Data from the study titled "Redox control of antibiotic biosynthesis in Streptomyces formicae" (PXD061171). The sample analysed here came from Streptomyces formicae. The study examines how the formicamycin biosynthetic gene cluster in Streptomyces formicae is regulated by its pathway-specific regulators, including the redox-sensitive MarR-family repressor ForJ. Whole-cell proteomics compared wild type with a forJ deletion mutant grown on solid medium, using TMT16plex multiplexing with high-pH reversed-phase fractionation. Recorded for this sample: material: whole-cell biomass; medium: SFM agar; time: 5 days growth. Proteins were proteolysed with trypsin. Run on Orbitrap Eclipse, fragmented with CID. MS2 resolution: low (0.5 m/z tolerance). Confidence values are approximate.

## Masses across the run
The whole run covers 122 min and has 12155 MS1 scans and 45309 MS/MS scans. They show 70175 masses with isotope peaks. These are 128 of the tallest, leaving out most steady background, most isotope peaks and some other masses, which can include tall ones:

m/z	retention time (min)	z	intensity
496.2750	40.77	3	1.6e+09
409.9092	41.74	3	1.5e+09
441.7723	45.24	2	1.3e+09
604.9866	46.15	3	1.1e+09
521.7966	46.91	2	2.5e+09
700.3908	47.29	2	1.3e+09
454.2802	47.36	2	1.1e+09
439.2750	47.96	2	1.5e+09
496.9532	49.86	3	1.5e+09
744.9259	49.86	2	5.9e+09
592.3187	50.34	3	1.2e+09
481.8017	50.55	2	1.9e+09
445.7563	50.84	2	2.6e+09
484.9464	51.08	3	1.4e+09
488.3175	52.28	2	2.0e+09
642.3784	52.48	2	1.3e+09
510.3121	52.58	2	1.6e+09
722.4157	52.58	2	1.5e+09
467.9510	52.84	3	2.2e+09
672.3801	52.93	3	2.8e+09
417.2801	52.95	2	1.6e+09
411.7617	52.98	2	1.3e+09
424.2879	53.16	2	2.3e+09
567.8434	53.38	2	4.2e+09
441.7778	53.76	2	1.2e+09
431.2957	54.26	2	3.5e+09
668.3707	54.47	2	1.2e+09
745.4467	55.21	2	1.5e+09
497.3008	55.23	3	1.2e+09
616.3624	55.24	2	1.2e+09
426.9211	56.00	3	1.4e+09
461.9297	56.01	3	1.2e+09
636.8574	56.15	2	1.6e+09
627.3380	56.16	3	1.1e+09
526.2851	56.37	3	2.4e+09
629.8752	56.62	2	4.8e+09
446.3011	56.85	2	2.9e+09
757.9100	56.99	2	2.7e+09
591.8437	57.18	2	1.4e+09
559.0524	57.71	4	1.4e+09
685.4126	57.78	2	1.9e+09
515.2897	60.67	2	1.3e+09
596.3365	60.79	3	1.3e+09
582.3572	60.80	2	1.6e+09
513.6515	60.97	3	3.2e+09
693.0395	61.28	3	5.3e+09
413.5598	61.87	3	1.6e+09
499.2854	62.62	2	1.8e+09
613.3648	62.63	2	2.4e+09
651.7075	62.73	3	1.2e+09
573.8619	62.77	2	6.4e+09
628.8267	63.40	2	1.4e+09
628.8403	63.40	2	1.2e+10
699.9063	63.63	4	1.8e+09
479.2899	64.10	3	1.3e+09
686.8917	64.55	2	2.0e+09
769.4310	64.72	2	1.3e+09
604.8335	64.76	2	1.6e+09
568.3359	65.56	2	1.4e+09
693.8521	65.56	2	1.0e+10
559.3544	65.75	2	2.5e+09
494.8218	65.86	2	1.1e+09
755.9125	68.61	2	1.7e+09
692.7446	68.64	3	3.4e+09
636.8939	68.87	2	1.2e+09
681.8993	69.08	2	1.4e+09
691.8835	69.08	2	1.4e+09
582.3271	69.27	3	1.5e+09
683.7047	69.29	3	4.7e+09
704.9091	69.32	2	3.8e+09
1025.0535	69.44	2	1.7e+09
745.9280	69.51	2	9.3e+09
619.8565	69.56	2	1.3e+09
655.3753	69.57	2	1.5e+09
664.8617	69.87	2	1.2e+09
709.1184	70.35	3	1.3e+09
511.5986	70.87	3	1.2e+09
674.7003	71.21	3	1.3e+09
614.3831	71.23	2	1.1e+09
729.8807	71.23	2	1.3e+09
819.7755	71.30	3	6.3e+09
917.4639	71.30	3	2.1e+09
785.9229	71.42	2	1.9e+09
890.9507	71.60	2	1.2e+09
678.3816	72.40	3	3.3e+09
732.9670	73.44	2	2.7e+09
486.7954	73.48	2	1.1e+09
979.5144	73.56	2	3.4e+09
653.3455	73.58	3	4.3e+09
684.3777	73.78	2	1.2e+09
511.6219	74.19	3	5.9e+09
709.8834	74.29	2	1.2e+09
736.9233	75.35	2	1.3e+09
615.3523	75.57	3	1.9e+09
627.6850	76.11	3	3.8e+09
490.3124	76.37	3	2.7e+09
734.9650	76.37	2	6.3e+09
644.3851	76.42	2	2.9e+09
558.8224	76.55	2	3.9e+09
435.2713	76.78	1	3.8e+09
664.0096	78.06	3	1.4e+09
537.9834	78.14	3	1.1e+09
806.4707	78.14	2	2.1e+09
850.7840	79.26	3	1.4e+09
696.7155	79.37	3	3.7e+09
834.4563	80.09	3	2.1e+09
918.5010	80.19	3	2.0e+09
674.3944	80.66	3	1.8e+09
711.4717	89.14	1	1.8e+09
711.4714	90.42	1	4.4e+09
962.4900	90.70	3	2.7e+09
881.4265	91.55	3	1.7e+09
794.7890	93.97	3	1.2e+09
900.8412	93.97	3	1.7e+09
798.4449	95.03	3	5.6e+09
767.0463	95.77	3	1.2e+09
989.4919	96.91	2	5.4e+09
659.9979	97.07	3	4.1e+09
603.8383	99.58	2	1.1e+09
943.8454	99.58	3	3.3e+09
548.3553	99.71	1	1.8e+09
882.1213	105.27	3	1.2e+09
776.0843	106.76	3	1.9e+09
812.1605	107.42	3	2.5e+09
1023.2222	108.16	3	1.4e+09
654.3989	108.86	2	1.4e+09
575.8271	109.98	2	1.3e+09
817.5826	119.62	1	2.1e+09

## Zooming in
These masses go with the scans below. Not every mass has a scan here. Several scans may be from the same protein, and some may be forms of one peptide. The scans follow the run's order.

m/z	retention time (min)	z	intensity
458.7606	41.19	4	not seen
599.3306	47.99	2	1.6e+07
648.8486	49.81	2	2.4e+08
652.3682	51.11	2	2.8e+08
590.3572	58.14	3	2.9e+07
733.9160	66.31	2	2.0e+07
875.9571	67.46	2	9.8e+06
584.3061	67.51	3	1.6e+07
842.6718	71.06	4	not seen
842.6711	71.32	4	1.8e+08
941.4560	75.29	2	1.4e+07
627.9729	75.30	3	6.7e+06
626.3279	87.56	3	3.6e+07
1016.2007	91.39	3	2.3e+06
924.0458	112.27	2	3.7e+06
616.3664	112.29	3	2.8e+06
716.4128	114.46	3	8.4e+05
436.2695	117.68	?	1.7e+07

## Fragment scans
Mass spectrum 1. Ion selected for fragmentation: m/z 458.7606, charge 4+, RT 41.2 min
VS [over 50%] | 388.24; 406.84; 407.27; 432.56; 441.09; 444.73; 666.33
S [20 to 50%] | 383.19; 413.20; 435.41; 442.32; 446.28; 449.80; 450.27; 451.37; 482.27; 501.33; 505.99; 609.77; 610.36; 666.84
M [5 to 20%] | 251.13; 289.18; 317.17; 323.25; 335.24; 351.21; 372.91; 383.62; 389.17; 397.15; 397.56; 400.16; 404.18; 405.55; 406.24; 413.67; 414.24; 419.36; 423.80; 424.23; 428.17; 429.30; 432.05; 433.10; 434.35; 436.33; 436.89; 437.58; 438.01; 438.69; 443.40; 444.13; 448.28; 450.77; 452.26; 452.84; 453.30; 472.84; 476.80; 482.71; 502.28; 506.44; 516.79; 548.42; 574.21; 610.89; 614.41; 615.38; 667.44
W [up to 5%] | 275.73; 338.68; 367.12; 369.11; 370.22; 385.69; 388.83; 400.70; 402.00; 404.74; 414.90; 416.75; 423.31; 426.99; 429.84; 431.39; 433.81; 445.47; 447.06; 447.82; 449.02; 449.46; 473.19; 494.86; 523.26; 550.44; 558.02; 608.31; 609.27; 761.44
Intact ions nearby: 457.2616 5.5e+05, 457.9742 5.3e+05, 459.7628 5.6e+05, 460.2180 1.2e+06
Peak assignments:
- 317.17: y(3)
- 388.24: y(4)
- 407.27: b(8)+++
- 444.73: b(9)+++
- 501.33: y(5)
- 502.28: y(5) iso1
- 516.79: b(6)++
- 609.77: b(8)++
- 614.41: y(6)
- 615.38: y(6) iso1
- 666.33: b(9)++
Top hit: [TMTpro]-HRPAEHDALLAAAR [98%]
From: Uncharacterized protein (KY5_3297c, A0A291QA13)

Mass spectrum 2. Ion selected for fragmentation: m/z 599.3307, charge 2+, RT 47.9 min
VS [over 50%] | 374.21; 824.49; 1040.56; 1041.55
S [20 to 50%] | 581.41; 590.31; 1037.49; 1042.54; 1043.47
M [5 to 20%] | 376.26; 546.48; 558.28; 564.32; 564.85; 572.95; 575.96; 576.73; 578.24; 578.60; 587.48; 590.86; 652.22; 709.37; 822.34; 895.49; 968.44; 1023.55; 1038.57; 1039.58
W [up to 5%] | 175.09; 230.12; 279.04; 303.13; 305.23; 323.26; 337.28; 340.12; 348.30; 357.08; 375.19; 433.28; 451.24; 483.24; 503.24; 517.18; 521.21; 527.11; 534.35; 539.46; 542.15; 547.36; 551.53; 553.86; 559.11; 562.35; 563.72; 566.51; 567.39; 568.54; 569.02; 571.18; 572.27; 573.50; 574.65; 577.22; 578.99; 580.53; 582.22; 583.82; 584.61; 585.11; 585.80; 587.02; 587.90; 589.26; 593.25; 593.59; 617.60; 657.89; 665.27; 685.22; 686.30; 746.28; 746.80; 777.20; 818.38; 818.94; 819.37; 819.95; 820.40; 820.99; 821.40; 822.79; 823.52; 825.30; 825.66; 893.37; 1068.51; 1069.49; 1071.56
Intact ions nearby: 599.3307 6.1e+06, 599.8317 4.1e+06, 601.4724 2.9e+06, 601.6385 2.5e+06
Peak assignments:
- 175.09: y(1)
- 303.13: y(2)
- 348.30: a(1)
- 374.21: y(3)
- 375.19: y(3) iso1
- 376.26: b(1)
- 433.28: b(2)
- 546.48: b(3)
- 547.36: b(3) iso1
- 590.31: prec-H2O++
- 652.22: y(5)
- 709.37: b(4)
- 822.34: y(7)
- 824.49: b(5)
- 825.30: b(5) iso1
- 895.49: b(6)
- 1023.55: b(7)
Top hit: [TMTpro]-AGLYDAQR [85%]

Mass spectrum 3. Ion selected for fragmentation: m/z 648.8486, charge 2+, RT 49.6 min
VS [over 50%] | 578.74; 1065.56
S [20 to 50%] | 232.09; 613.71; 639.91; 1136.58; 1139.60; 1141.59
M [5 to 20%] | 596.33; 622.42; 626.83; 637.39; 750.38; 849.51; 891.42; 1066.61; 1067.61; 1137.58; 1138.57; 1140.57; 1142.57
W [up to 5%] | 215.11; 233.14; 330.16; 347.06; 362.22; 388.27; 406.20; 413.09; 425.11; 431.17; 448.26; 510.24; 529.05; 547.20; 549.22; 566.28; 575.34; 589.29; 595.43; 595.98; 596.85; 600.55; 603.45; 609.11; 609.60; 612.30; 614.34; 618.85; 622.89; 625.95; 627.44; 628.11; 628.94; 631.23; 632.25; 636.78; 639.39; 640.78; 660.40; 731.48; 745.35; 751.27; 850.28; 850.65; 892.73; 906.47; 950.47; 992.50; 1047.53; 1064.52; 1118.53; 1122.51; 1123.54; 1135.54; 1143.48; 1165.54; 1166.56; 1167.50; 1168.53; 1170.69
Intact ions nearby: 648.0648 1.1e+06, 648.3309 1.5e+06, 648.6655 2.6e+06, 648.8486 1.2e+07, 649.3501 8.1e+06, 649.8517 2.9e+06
Peak assignments:
- 215.11: y(2)-NH3
- 232.09: y(2)
- 406.20: b(1)
- 431.17: y(4)-NH3
- 448.26: y(4)
- 547.20: y(5)
- 566.28: b(2)
- 637.39: b(3)
- 639.91: prec-H2O++
- 731.48: y(7)
- 750.38: b(4)
- 751.27: b(4) iso1
- 849.51: b(5)
- 891.42: y(8)
- 950.47: b(6)
- 1047.53: b(7)-H2O
- 1065.56: b(7)
- 1066.61: b(7) iso1
- 1122.51: b(8)
- 1123.54: b(8) iso1
Top hit: [TMTpro]-TC[Carbamidomethyl]ALVTDGR [99%]
From: Dihydroxy-acid dehydratase (ilvD, A0A291QDH3)

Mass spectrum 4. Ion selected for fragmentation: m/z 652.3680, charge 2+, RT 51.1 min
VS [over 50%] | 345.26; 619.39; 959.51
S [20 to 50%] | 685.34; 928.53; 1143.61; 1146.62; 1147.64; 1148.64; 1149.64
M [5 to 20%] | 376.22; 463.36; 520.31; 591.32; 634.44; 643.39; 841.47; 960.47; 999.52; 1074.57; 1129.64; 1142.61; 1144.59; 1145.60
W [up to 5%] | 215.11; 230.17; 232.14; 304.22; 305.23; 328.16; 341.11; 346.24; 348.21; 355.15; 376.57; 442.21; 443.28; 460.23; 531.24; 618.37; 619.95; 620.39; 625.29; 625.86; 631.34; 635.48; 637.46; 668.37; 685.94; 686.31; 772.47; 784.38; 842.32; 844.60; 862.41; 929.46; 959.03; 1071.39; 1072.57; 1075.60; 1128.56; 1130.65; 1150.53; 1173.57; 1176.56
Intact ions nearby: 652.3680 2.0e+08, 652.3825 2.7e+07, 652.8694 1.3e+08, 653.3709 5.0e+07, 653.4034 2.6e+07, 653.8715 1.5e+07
Peak assignments:
- 232.14: y(2)
- 328.16: y(3)-NH3
- 345.26: y(3)
- 348.21: a(1)
- 376.22: b(1)
- 460.23: y(4)
- 463.36: b(2)
- 520.31: b(3)
- 591.32: a(4)
- 619.39: b(4)
- 643.39: prec-H2O++
- 668.37: y(7)-NH3
- 685.34: y(7)
- 841.47: y(9)
- 842.32: y(9) iso1
- 844.60: b(7)
- 928.53: y(10)
- 929.46: y(10) iso1
- 959.51: b(8)
- 960.47: b(8) iso1
- 1072.57: b(9)
- 1129.64: b(10)
- 1130.65: b(10) iso1
Top hit: [TMTpro]-ASGVPGADIGR [99%]
From: Dihydroxy-acid dehydratase (ilvD, A0A291QDH3)

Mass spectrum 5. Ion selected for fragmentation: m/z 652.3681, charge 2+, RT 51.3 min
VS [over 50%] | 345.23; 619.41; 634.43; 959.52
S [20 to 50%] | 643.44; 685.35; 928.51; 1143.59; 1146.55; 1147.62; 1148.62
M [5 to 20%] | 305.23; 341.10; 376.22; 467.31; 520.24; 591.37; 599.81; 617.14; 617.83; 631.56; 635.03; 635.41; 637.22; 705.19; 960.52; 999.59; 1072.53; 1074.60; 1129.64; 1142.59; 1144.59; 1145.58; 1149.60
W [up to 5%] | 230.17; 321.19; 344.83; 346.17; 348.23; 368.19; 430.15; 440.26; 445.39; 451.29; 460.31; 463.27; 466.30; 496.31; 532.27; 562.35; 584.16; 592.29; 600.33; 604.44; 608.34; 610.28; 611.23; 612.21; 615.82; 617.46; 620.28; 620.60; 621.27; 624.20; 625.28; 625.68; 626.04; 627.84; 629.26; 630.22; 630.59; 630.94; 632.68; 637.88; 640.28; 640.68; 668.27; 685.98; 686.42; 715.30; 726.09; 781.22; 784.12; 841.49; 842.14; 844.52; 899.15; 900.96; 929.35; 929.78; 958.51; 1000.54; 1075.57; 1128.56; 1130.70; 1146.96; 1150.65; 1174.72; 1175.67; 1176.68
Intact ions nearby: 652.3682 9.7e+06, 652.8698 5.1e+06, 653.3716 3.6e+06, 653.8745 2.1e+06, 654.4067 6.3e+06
Same precursor as scan 4 and at about the same time. Shared peaks include scan 4's b(8), b(9), b(10), y(3), y(4), y(7), y(9) and y(10).
Peak assignments:
- 345.23: y(3)
- 348.23: a(1)
- 376.22: b(1)
- 460.31: y(4)
- 463.27: b(2)
- 520.24: b(3)
- 591.37: a(4)
- 619.41: b(4)
- 620.28: b(4) iso1
- 643.44: prec-H2O++
- 685.35: y(7)
- 841.49: y(9)
- 844.52: b(7)
- 928.51: y(10)
- 929.35: y(10) iso1
- 959.52: b(8)
- 960.52: b(8) iso1
- 1072.53: b(9)
- 1129.64: b(10)
- 1130.70: b(10) iso1
Top hit: [TMTpro]-ASGVPGADIGR [99%]
From: Dihydroxy-acid dehydratase (ilvD, A0A291QDH3)

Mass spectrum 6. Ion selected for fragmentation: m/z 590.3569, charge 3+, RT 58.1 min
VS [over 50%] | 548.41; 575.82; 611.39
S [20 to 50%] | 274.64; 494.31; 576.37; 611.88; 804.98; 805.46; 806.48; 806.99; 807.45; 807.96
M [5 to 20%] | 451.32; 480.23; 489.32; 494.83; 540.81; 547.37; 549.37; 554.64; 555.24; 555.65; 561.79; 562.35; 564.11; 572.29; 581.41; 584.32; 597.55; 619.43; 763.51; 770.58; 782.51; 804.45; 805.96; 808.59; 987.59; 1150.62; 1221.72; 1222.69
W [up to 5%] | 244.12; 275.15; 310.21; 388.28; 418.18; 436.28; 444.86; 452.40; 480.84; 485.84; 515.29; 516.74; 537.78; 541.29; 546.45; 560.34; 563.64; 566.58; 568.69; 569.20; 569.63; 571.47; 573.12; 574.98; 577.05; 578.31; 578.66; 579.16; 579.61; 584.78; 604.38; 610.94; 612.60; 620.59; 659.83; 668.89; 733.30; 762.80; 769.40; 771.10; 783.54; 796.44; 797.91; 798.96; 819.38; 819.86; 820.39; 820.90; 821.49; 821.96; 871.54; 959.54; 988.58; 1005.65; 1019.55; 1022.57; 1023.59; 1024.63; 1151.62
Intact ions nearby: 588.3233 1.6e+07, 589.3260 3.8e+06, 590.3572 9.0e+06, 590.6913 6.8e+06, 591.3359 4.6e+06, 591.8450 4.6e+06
Peak assignments:
- 274.64: y(2)++
- 444.86: b(6)++
- 451.32: y(1)
- 452.40: y(1) iso1
- 494.31: b(7)++
- 548.41: y(2)
- 549.37: y(2) iso1
- 555.24: y(8)++
- 562.35: a(2)
- 572.29: b(2)-H2O
- 573.12: b(2)-H2O iso1
- 575.82: b(8)++
- 611.39: b(9)++
- 619.43: y(3)
- 620.59: y(3) iso1
- 782.51: y(4)
- 783.54: y(4) iso1
- 987.59: b(7)
- 988.58: b(7) iso1
- 1150.62: b(8)
- 1151.62: b(8) iso1
- 1221.72: b(9)
- 1222.69: b(9) iso1
Top hit: [TMTpro]-REALGGVYAPK[TMTpro] [99%]
From: Dihydroxy-acid dehydratase (ilvD, A0A291QDH3)

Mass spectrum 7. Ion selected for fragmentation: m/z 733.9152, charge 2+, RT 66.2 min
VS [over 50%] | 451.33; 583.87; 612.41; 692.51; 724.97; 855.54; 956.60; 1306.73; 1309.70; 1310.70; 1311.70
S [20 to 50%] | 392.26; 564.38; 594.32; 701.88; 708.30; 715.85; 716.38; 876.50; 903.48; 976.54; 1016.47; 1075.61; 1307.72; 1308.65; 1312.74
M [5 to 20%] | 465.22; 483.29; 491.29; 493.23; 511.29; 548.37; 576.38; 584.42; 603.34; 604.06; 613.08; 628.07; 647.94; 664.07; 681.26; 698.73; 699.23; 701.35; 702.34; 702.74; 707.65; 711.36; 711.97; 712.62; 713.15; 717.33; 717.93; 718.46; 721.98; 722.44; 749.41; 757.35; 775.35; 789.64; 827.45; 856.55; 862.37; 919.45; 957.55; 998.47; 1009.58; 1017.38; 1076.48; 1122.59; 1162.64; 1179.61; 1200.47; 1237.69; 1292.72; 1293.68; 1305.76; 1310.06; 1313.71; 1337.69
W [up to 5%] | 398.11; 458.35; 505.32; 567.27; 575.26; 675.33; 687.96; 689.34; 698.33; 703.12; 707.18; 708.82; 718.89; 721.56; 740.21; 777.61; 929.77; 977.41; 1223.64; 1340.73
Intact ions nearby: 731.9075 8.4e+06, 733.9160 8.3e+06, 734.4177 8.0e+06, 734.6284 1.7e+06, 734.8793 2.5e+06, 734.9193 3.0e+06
Peak assignments:
- 392.26: b(1)
- 458.35: y(4)
- 491.29: b(2)
- 548.37: b(3)
- 603.34: y(5)-H2O
- 692.51: b(5)
- 701.35: y(6)-NH3
- 724.97: prec-H2O++
- 749.41: b(6)
- 775.35: y(7)
- 862.37: y(8)
- 919.45: y(9)
- 976.54: y(10)
- 977.41: y(10) iso1
- 1009.58: b(8)
- 1075.61: y(11)
- 1076.48: y(11) iso1
- 1122.59: b(9)
- 1179.61: b(10)
- 1292.72: b(11)
- 1293.68: b(11) iso1
Top hit: [TMTpro]-SVGGSGPYLGLR [99%]
From: Winged helix DNA-binding domain-containing protein (KY5_3523c, A0A291QA11)

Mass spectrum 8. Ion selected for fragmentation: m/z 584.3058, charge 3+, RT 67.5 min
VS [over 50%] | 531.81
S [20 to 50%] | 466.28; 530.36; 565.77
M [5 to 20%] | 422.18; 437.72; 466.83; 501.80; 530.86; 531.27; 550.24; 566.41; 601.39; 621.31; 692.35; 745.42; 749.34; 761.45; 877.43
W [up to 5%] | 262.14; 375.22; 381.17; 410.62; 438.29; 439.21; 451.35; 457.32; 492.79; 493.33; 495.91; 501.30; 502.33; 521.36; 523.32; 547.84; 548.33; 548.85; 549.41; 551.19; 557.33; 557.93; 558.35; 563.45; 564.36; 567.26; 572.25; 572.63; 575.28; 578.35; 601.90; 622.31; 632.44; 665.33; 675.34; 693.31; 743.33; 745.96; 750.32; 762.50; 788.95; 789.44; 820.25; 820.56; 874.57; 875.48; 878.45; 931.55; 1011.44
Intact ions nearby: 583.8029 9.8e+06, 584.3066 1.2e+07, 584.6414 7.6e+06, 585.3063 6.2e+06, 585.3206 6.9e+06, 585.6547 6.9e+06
Peak assignments:
- 262.14: y(2)
- 410.62: y(8)++
- 422.18: y(3)
- 439.21: y(9)++
- 466.28: b(6)++
- 492.79: b(7)-H2O++
- 495.91: y(10)++
- 501.80: b(7)++
- 530.36: b(8)++
- 550.24: y(4)
- 551.19: y(4) iso1
- 565.77: b(9)++
- 578.35: prec-H2O+++
- 601.39: b(10)++
- 621.31: y(5)
- 622.31: y(5) iso1
- 692.35: y(6)
- 693.31: y(6) iso1
- 745.42: b(12)++
- 749.34: y(7)
- 750.32: y(7) iso1
- 761.45: b(4)
- 762.50: b(4) iso1
- 874.57: b(5)
- 875.48: b(5) iso1
- 877.43: y(9)
- 878.45: y(9) iso1
Top hit: [TMTpro]-DVLEIGAGAAQC[Carbamidomethyl]SR [99%]
From: SAM-dependent methyltransferase (KY5_1953, A0A291Q5F5)

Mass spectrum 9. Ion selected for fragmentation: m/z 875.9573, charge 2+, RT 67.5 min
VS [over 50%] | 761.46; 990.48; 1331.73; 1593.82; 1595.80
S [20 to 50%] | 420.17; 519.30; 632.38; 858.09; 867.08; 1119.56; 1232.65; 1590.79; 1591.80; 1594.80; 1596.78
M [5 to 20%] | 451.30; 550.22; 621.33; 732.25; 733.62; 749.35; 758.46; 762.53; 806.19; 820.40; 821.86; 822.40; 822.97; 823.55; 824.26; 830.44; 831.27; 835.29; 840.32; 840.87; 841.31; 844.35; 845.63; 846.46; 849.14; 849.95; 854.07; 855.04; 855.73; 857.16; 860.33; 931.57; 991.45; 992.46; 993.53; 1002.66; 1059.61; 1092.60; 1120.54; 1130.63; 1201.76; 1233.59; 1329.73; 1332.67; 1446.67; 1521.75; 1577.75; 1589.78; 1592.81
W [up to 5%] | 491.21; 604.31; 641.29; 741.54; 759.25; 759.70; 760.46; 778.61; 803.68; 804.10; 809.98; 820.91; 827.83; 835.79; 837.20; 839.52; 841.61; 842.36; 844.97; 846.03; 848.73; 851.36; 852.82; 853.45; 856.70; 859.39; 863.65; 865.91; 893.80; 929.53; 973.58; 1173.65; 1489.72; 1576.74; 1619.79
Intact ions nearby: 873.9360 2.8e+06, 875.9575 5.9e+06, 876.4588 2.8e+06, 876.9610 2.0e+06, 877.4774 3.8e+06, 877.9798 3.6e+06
Same neutral mass as scan 8, at another charge and at about the same time. The peaks in common include that scan's b(4), y(4), y(5) and y(7).
Peak assignments:
- 420.17: b(1)
- 519.30: b(2)
- 550.22: y(4)
- 621.33: y(5)
- 632.38: b(3)
- 732.25: y(7)-NH3
- 749.35: y(7)
- 761.46: b(4)
- 762.53: b(4) iso1
- 820.40: y(8)
- 846.46: a(5)
- 859.39: y(9)-H2O
- 860.33: y(9)-NH3
- 867.08: prec-H2O++
- 931.57: b(6)
- 990.48: y(10)
- 991.45: y(10) iso1
- 1002.66: b(7)
- 1059.61: b(8)
- 1119.56: y(11)
- 1120.54: y(11) iso1
- 1130.63: b(9)
- 1201.76: b(10)
- 1232.65: y(12)
- 1233.59: y(12) iso1
- 1329.73: b(11)
- 1331.73: y(13)
- 1332.67: y(13) iso1
- 1489.72: b(12)
- 1576.74: b(13)
- 1577.75: b(13) iso1
Top hit: [TMTpro]-DVLEIGAGAAQC[Carbamidomethyl]SR [99%]
From: SAM-dependent methyltransferase (KY5_1953, A0A291Q5F5)

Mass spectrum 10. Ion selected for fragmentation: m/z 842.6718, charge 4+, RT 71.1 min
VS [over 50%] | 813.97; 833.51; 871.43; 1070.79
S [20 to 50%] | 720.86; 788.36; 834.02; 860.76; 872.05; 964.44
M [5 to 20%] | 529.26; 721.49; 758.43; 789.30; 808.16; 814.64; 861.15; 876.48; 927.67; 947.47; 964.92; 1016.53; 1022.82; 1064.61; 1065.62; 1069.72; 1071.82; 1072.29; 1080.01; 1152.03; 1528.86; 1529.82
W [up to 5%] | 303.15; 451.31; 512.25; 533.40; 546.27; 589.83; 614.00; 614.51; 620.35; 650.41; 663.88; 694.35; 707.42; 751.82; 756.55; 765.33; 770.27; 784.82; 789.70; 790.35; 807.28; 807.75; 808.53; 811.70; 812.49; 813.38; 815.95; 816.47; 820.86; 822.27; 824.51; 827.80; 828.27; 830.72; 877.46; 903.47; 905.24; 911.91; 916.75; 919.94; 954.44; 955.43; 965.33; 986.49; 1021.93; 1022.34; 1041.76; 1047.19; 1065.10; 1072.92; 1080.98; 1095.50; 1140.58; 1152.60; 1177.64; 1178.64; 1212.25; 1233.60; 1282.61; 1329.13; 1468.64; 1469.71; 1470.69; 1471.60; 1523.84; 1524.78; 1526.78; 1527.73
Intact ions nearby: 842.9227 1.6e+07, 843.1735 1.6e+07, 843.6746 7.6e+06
Peak assignments:
- 303.15: y(3)
- 529.26: y(5)
- 720.86: b(9)++
- 788.36: y(7)
- 789.30: y(7) iso1
- 808.53: b(4)
- 813.97: b(11)++
- 834.02: y(15)-H2O++
- 861.15: b(20)+++
- 871.43: y(16)++
- 903.47: y(8)
- 964.44: y(18)++
- 1016.53: y(9)
- 1022.82: b(24)+++
- 1065.62: b(6)
- 1528.86: y(14)
- 1529.82: y(14) iso1
Top hit: [TMTpro]-SYRPQELFDADGRPTSQVLDC[Carbamidomethyl]VPEGAR [99%]
From: Probable phosphoketolase (KY5_7543c, A0A291QLH4)

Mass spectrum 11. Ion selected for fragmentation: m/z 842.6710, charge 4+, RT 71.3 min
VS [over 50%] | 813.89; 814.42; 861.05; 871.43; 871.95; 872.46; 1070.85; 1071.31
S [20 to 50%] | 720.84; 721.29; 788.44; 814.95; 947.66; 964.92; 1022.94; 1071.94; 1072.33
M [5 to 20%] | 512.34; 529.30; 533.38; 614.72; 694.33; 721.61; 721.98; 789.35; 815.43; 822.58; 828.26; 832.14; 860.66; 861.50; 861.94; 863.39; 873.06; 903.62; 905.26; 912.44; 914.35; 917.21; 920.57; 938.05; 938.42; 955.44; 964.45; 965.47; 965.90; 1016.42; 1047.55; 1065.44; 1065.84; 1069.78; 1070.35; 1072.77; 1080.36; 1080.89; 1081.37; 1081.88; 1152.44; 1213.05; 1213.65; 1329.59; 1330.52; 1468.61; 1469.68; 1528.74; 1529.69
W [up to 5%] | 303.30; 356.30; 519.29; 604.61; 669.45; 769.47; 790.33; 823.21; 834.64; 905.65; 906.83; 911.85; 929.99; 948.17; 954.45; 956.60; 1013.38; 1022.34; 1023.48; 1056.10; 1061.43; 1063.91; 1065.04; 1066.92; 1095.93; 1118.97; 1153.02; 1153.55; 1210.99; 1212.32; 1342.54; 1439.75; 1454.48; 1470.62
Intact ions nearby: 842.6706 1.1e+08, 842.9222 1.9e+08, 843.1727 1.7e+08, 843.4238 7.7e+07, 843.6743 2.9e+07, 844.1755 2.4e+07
Same precursor as scan 10 and at about the same time. Recurring here: scan 10's y(3), y(5), y(7), y(8), y(9), y(14), y(16)++ and y(18)++.
Peak assignments:
- 303.30: y(3)
- 512.34: y(5)-NH3
- 529.30: y(5)
- 694.33: b(3)-NH3
- 721.29: b(9)++
- 788.44: y(7)
- 789.35: y(7) iso1
- 813.89: b(11)++
- 861.05: b(20)+++
- 871.43: y(16)++
- 903.62: y(8)
- 955.44: y(18)-H2O++
- 964.92: y(18)++
- 1016.42: y(9)
- 1047.55: b(6)-H2O
- 1065.44: b(6) or b(26)+++
- 1152.44: y(21)++
- 1329.59: y(24)++
- 1528.74: y(14)
Top hit: [TMTpro]-SYRPQELFDADGRPTSQVLDC[Carbamidomethyl]VPEGAR [99%]
From: Probable phosphoketolase (KY5_7543c, A0A291QLH4)

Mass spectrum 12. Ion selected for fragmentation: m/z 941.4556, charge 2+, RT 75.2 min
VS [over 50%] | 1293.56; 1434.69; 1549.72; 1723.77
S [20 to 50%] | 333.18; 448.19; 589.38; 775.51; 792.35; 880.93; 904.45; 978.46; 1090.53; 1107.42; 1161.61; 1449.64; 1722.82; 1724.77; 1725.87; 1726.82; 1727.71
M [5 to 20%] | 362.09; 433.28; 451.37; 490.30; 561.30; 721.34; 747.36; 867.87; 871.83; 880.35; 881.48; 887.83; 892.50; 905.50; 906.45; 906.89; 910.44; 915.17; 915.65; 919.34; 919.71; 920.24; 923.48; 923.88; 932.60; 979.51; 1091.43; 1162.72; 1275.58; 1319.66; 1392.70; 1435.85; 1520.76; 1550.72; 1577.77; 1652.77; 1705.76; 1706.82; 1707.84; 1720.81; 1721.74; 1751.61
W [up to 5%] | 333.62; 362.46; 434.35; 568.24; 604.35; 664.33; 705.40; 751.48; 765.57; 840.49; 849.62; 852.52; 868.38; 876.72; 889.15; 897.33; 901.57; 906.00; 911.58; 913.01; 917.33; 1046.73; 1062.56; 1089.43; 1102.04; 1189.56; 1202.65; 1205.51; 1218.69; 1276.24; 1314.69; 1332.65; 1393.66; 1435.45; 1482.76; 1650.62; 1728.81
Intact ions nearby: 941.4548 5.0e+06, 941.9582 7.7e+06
Peak assignments:
- 333.18: y(3)
- 362.09: b(1)
- 433.28: b(2)
- 434.35: b(2) iso1
- 448.19: y(4)
- 490.30: b(3)
- 561.30: a(4)
- 589.38: b(4)
- 664.33: y(6)
- 721.34: y(7)
- 747.36: a(5)
- 775.51: b(5)
- 792.35: y(8)
- 904.45: b(6)
- 905.50: b(6) iso1
- 932.60: prec-H2O++
- 978.46: y(9)
- 979.51: y(9) iso1
- 1062.56: a(7)
- 1089.43: y(10)-H2O
- 1090.53: b(7)
- 1091.43: b(7) iso1
- 1107.42: y(10)
- 1161.61: b(8)
- 1162.72: b(8) iso1
- 1218.69: b(9)
- 1275.58: y(11)-H2O
- 1293.56: y(11)
- 1319.66: b(10)
- 1392.70: y(12)
- 1393.66: y(12) iso1
- 1434.69: b(11)
- 1449.64: y(13)
- 1520.76: y(14)
- 1549.72: b(12)
- 1550.72: b(12) iso1
- 1707.84: b(14)
Top hit: [TMTpro]-GAGVWEWAGTDDGTR [99%]
From: Probable phosphoketolase (KY5_7543c, A0A291QLH4)

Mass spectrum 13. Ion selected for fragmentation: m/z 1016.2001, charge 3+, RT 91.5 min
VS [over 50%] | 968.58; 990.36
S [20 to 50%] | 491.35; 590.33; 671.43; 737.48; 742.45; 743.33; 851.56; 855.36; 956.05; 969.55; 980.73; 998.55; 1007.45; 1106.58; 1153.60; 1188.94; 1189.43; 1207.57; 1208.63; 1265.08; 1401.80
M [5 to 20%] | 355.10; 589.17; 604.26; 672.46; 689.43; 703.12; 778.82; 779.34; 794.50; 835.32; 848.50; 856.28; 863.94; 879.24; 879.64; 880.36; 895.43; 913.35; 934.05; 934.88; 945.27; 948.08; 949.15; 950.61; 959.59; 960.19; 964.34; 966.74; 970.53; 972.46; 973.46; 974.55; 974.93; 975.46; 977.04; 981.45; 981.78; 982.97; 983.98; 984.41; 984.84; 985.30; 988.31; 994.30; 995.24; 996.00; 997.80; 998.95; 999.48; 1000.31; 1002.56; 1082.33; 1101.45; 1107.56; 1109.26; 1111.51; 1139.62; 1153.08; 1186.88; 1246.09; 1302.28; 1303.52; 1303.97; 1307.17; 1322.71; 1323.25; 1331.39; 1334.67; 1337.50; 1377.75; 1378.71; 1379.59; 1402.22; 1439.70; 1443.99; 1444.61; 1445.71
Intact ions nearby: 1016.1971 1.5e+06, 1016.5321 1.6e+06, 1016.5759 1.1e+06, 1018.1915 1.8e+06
Peak assignments:
- 671.43: y(6)
- 672.46: y(6) iso1
- 689.43: y(14)++
- 742.45: y(7)
- 835.32: b(13)++
- 855.36: b(5)
- 856.28: b(5) iso1
- 863.94: b(14)++
- 879.24: y(8)
- 950.61: y(9)
- 956.05: y(19)++
- 968.58: b(6)
- 969.55: b(6) iso1
- 1007.45: y(10)
- 1106.58: y(11)
- 1107.56: y(11) iso1
- 1153.08: b(20)++
- 1188.94: b(21)++
- 1207.57: y(12) or b(9)
- 1322.71: b(10)
- 1377.75: y(14)
- 1378.71: y(14) iso1
Top hit: [TMTpro]-GC[Carbamidomethyl]AYVLPAADYALGLTVGAHAPQAEAR [99%]
From: Winged helix DNA-binding domain-containing protein (KY5_3523c, A0A291QA11)

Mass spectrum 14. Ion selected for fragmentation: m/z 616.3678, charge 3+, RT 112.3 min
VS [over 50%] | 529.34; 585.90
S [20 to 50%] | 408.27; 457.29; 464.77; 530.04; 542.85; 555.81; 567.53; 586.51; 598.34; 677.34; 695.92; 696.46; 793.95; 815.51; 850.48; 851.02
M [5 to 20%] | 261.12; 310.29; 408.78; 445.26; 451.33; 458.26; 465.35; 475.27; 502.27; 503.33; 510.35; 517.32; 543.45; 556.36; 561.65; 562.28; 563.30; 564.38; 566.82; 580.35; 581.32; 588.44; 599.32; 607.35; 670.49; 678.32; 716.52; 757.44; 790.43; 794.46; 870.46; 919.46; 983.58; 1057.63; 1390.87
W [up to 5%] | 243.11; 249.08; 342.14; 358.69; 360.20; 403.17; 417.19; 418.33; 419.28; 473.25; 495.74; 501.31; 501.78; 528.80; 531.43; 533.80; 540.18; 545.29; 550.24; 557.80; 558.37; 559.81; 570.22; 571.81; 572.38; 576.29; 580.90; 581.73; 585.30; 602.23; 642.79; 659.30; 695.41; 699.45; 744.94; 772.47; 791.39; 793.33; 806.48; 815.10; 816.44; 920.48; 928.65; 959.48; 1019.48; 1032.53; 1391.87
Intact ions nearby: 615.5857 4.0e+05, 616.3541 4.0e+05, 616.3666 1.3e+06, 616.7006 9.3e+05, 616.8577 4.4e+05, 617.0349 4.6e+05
Peak assignments:
- 243.11: y(2)-H2O
- 261.12: y(2)
- 360.20: y(3)
- 408.27: b(5)++
- 418.33: b(1)
- 457.29: y(4)
- 458.26: y(4) iso1
- 464.77: b(6)++
- 517.32: b(2)
- 529.34: b(7)++
- 585.90: b(8)++
- 588.44: b(3)
- 659.30: y(6)-H2O
- 677.34: y(6)
- 678.32: y(6) iso1
- 695.92: b(10)++
- 699.45: b(4)-NH3
- 716.52: b(4)
- 790.43: y(7)
- 791.39: y(7) iso1
- 793.95: b(12)++
- 815.51: b(5)
- 816.44: b(5) iso1
- 850.48: b(13)++
- 919.46: y(8)
- 920.48: y(8) iso1
- 928.65: b(6)
- 1032.53: y(9)
- 1057.63: b(7)
- 1390.87: b(10)
- 1391.87: b(10) iso1
Top hit: [TMTpro]-IVAQVLELGYPVLE [90%]
From: PAS domain-containing protein (KY5_6797, A0A291QK52)

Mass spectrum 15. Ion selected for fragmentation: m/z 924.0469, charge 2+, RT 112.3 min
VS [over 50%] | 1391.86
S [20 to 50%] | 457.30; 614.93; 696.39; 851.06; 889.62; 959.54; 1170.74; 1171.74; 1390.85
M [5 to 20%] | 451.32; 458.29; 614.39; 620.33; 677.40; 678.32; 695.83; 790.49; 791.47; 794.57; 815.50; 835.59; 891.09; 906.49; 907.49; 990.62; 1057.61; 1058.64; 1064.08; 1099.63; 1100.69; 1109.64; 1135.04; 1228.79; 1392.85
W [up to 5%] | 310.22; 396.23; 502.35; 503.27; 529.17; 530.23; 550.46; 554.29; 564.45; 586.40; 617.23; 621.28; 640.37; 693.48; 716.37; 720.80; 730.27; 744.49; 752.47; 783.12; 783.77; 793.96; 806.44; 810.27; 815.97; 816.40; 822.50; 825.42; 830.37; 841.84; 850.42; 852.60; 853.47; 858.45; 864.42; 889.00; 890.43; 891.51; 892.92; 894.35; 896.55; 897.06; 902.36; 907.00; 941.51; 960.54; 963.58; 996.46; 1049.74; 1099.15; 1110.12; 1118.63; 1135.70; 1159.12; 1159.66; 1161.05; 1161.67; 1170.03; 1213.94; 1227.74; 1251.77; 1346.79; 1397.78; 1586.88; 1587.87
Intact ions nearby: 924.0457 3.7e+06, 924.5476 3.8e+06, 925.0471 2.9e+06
Same neutral mass as scan 14, in a different charge state and at about the same time. Shared peaks include that scan's b(5), b(7), b(10), y(4), y(6) and y(7).
Peak assignments:
- 457.30: y(4)
- 458.29: y(4) iso1
- 620.33: y(5)
- 621.28: y(5) iso1
- 677.40: y(6)
- 790.49: y(7)
- 815.50: b(5)
- 1057.61: b(7)
- 1170.74: b(8)
- 1227.74: b(9)
- 1390.85: b(10)
- 1586.88: b(12)
- 1587.87: b(12) iso1
Top hit: [TMTpro]-IVAQVLELGYPVLE [90%]
From: PAS domain-containing protein (KY5_6797, A0A291QK52)

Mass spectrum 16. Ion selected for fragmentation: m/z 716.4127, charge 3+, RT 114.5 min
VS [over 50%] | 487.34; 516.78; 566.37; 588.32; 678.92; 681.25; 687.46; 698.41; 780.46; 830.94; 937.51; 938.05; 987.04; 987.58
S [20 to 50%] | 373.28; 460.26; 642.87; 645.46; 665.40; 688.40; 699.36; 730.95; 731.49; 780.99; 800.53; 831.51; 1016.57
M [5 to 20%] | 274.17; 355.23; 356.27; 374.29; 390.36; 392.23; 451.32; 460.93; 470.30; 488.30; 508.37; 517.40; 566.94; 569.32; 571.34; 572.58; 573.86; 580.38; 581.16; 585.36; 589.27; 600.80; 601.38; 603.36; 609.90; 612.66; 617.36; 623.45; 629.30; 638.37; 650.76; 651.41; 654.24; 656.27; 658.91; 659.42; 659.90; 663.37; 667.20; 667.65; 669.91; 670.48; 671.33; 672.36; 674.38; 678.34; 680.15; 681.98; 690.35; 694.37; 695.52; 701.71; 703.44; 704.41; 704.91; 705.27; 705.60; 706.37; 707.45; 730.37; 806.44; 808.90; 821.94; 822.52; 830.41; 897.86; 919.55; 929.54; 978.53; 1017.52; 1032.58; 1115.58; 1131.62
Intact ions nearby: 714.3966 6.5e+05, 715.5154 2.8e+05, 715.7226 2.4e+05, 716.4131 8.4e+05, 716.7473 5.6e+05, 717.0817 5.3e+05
Peak assignments:
- 274.17: y(2)
- 355.23: y(3)-H2O
- 373.28: y(3)
- 470.30: y(4)-NH3
- 487.34: y(4)
- 488.30: y(4) iso1
- 566.37: b(8)++
- 571.34: y(5)-NH3
- 588.32: y(5)
- 589.27: y(5) iso1
- 609.90: b(9)++
- 659.42: b(4)-H2O
- 665.40: b(10)-H2O++
- 670.48: y(6)-NH3
- 674.38: b(10)++
- 687.46: y(6)
- 688.40: y(6) iso1
- 730.95: b(11)++
- 780.46: b(12)++
- 800.53: y(7)
- 806.44: b(5)
- 821.94: y(15)++ or b(13)-H2O++
- 830.94: b(13)++
- 919.55: b(6)
- 929.54: y(8)
- 937.51: b(15)++
- 987.04: b(16)++
- 1016.57: y(9)
- 1017.52: y(9) iso1
- 1032.58: b(7)
- 1115.58: y(10)
- 1131.62: b(8)
Top hit: [TMTpro]-AETAELLVSELVTNVVR [90%]
From: PAS domain-containing protein (KY5_6797, A0A291QK52)

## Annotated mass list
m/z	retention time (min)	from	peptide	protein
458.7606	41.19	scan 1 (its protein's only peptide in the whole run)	[TMTpro]-HRPAEHDALLAAAR	Uncharacterized protein (A0A291QA13) (rests on one peptide)
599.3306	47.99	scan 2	[TMTpro]-AGLYDAQR	-
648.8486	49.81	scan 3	[TMTpro]-TC[Carbamidomethyl]ALVTDGR	ilvD
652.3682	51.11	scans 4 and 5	[TMTpro]-ASGVPGADIGR	ilvD
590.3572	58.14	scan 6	[TMTpro]-REALGGVYAPK[TMTpro]	ilvD
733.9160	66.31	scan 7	[TMTpro]-SVGGSGPYLGLR	Winged helix DNA-binding domain-containing protein (A0A291QA11)
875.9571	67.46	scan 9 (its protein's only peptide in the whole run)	[TMTpro]-DVLEIGAGAAQC[Carbamidomethyl]SR	SAM-dependent methyltransferase (A0A291Q5F5) (rests on one peptide)
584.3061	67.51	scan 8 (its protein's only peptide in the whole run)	[TMTpro]-DVLEIGAGAAQC[Carbamidomethyl]SR	SAM-dependent methyltransferase (A0A291Q5F5) (rests on one peptide)
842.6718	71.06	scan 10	[TMTpro]-SYRPQELFDADGRPTSQVLDC[Carbamidomethyl]VPEGAR	Probable phosphoketolase (A0A291QLH4)
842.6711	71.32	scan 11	[TMTpro]-SYRPQELFDADGRPTSQVLDC[Carbamidomethyl]VPEGAR	Probable phosphoketolase (A0A291QLH4)
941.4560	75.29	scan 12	[TMTpro]-GAGVWEWAGTDDGTR	Probable phosphoketolase (A0A291QLH4)
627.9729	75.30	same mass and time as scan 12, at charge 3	[TMTpro]-GAGVWEWAGTDDGTR	Probable phosphoketolase (A0A291QLH4)
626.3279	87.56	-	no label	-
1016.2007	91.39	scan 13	[TMTpro]-GC[Carbamidomethyl]AYVLPAADYALGLTVGAHAPQAEAR	Winged helix DNA-binding domain-containing protein (A0A291QA11)
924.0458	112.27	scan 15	[TMTpro]-IVAQVLELGYPVLE	PAS domain-containing protein (A0A291QK52)
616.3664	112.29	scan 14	[TMTpro]-IVAQVLELGYPVLE	PAS domain-containing protein (A0A291QK52)
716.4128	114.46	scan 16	[TMTpro]-AETAELLVSELVTNVVR	PAS domain-containing protein (A0A291QK52)
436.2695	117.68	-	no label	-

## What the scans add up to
- Scans 3, 4, 5 and 6: 3 peptides of Dihydroxy-acid dehydratase (ilvD, A0A291QDH3). These scans cover residues 24-34, 513-521 and 575-585 of its 617 residues.
- Scans 7 and 13: 2 peptides of Winged helix DNA-binding domain-containing protein (KY5_3523c, A0A291QA11). These scans cover residues 36-47 and 74-100 of its 390 residues.
- Scans 10, 11 and 12: 2 peptides of Probable phosphoketolase (KY5_7543c, A0A291QLH4). These scans cover residues 325-351 and 599-613 of its 784 residues.
- Scans 14, 15 and 16: 2 peptides of PAS domain-containing protein (KY5_6797, A0A291QK52). These scans cover residues 205-218 and 737-753 of its 827 residues.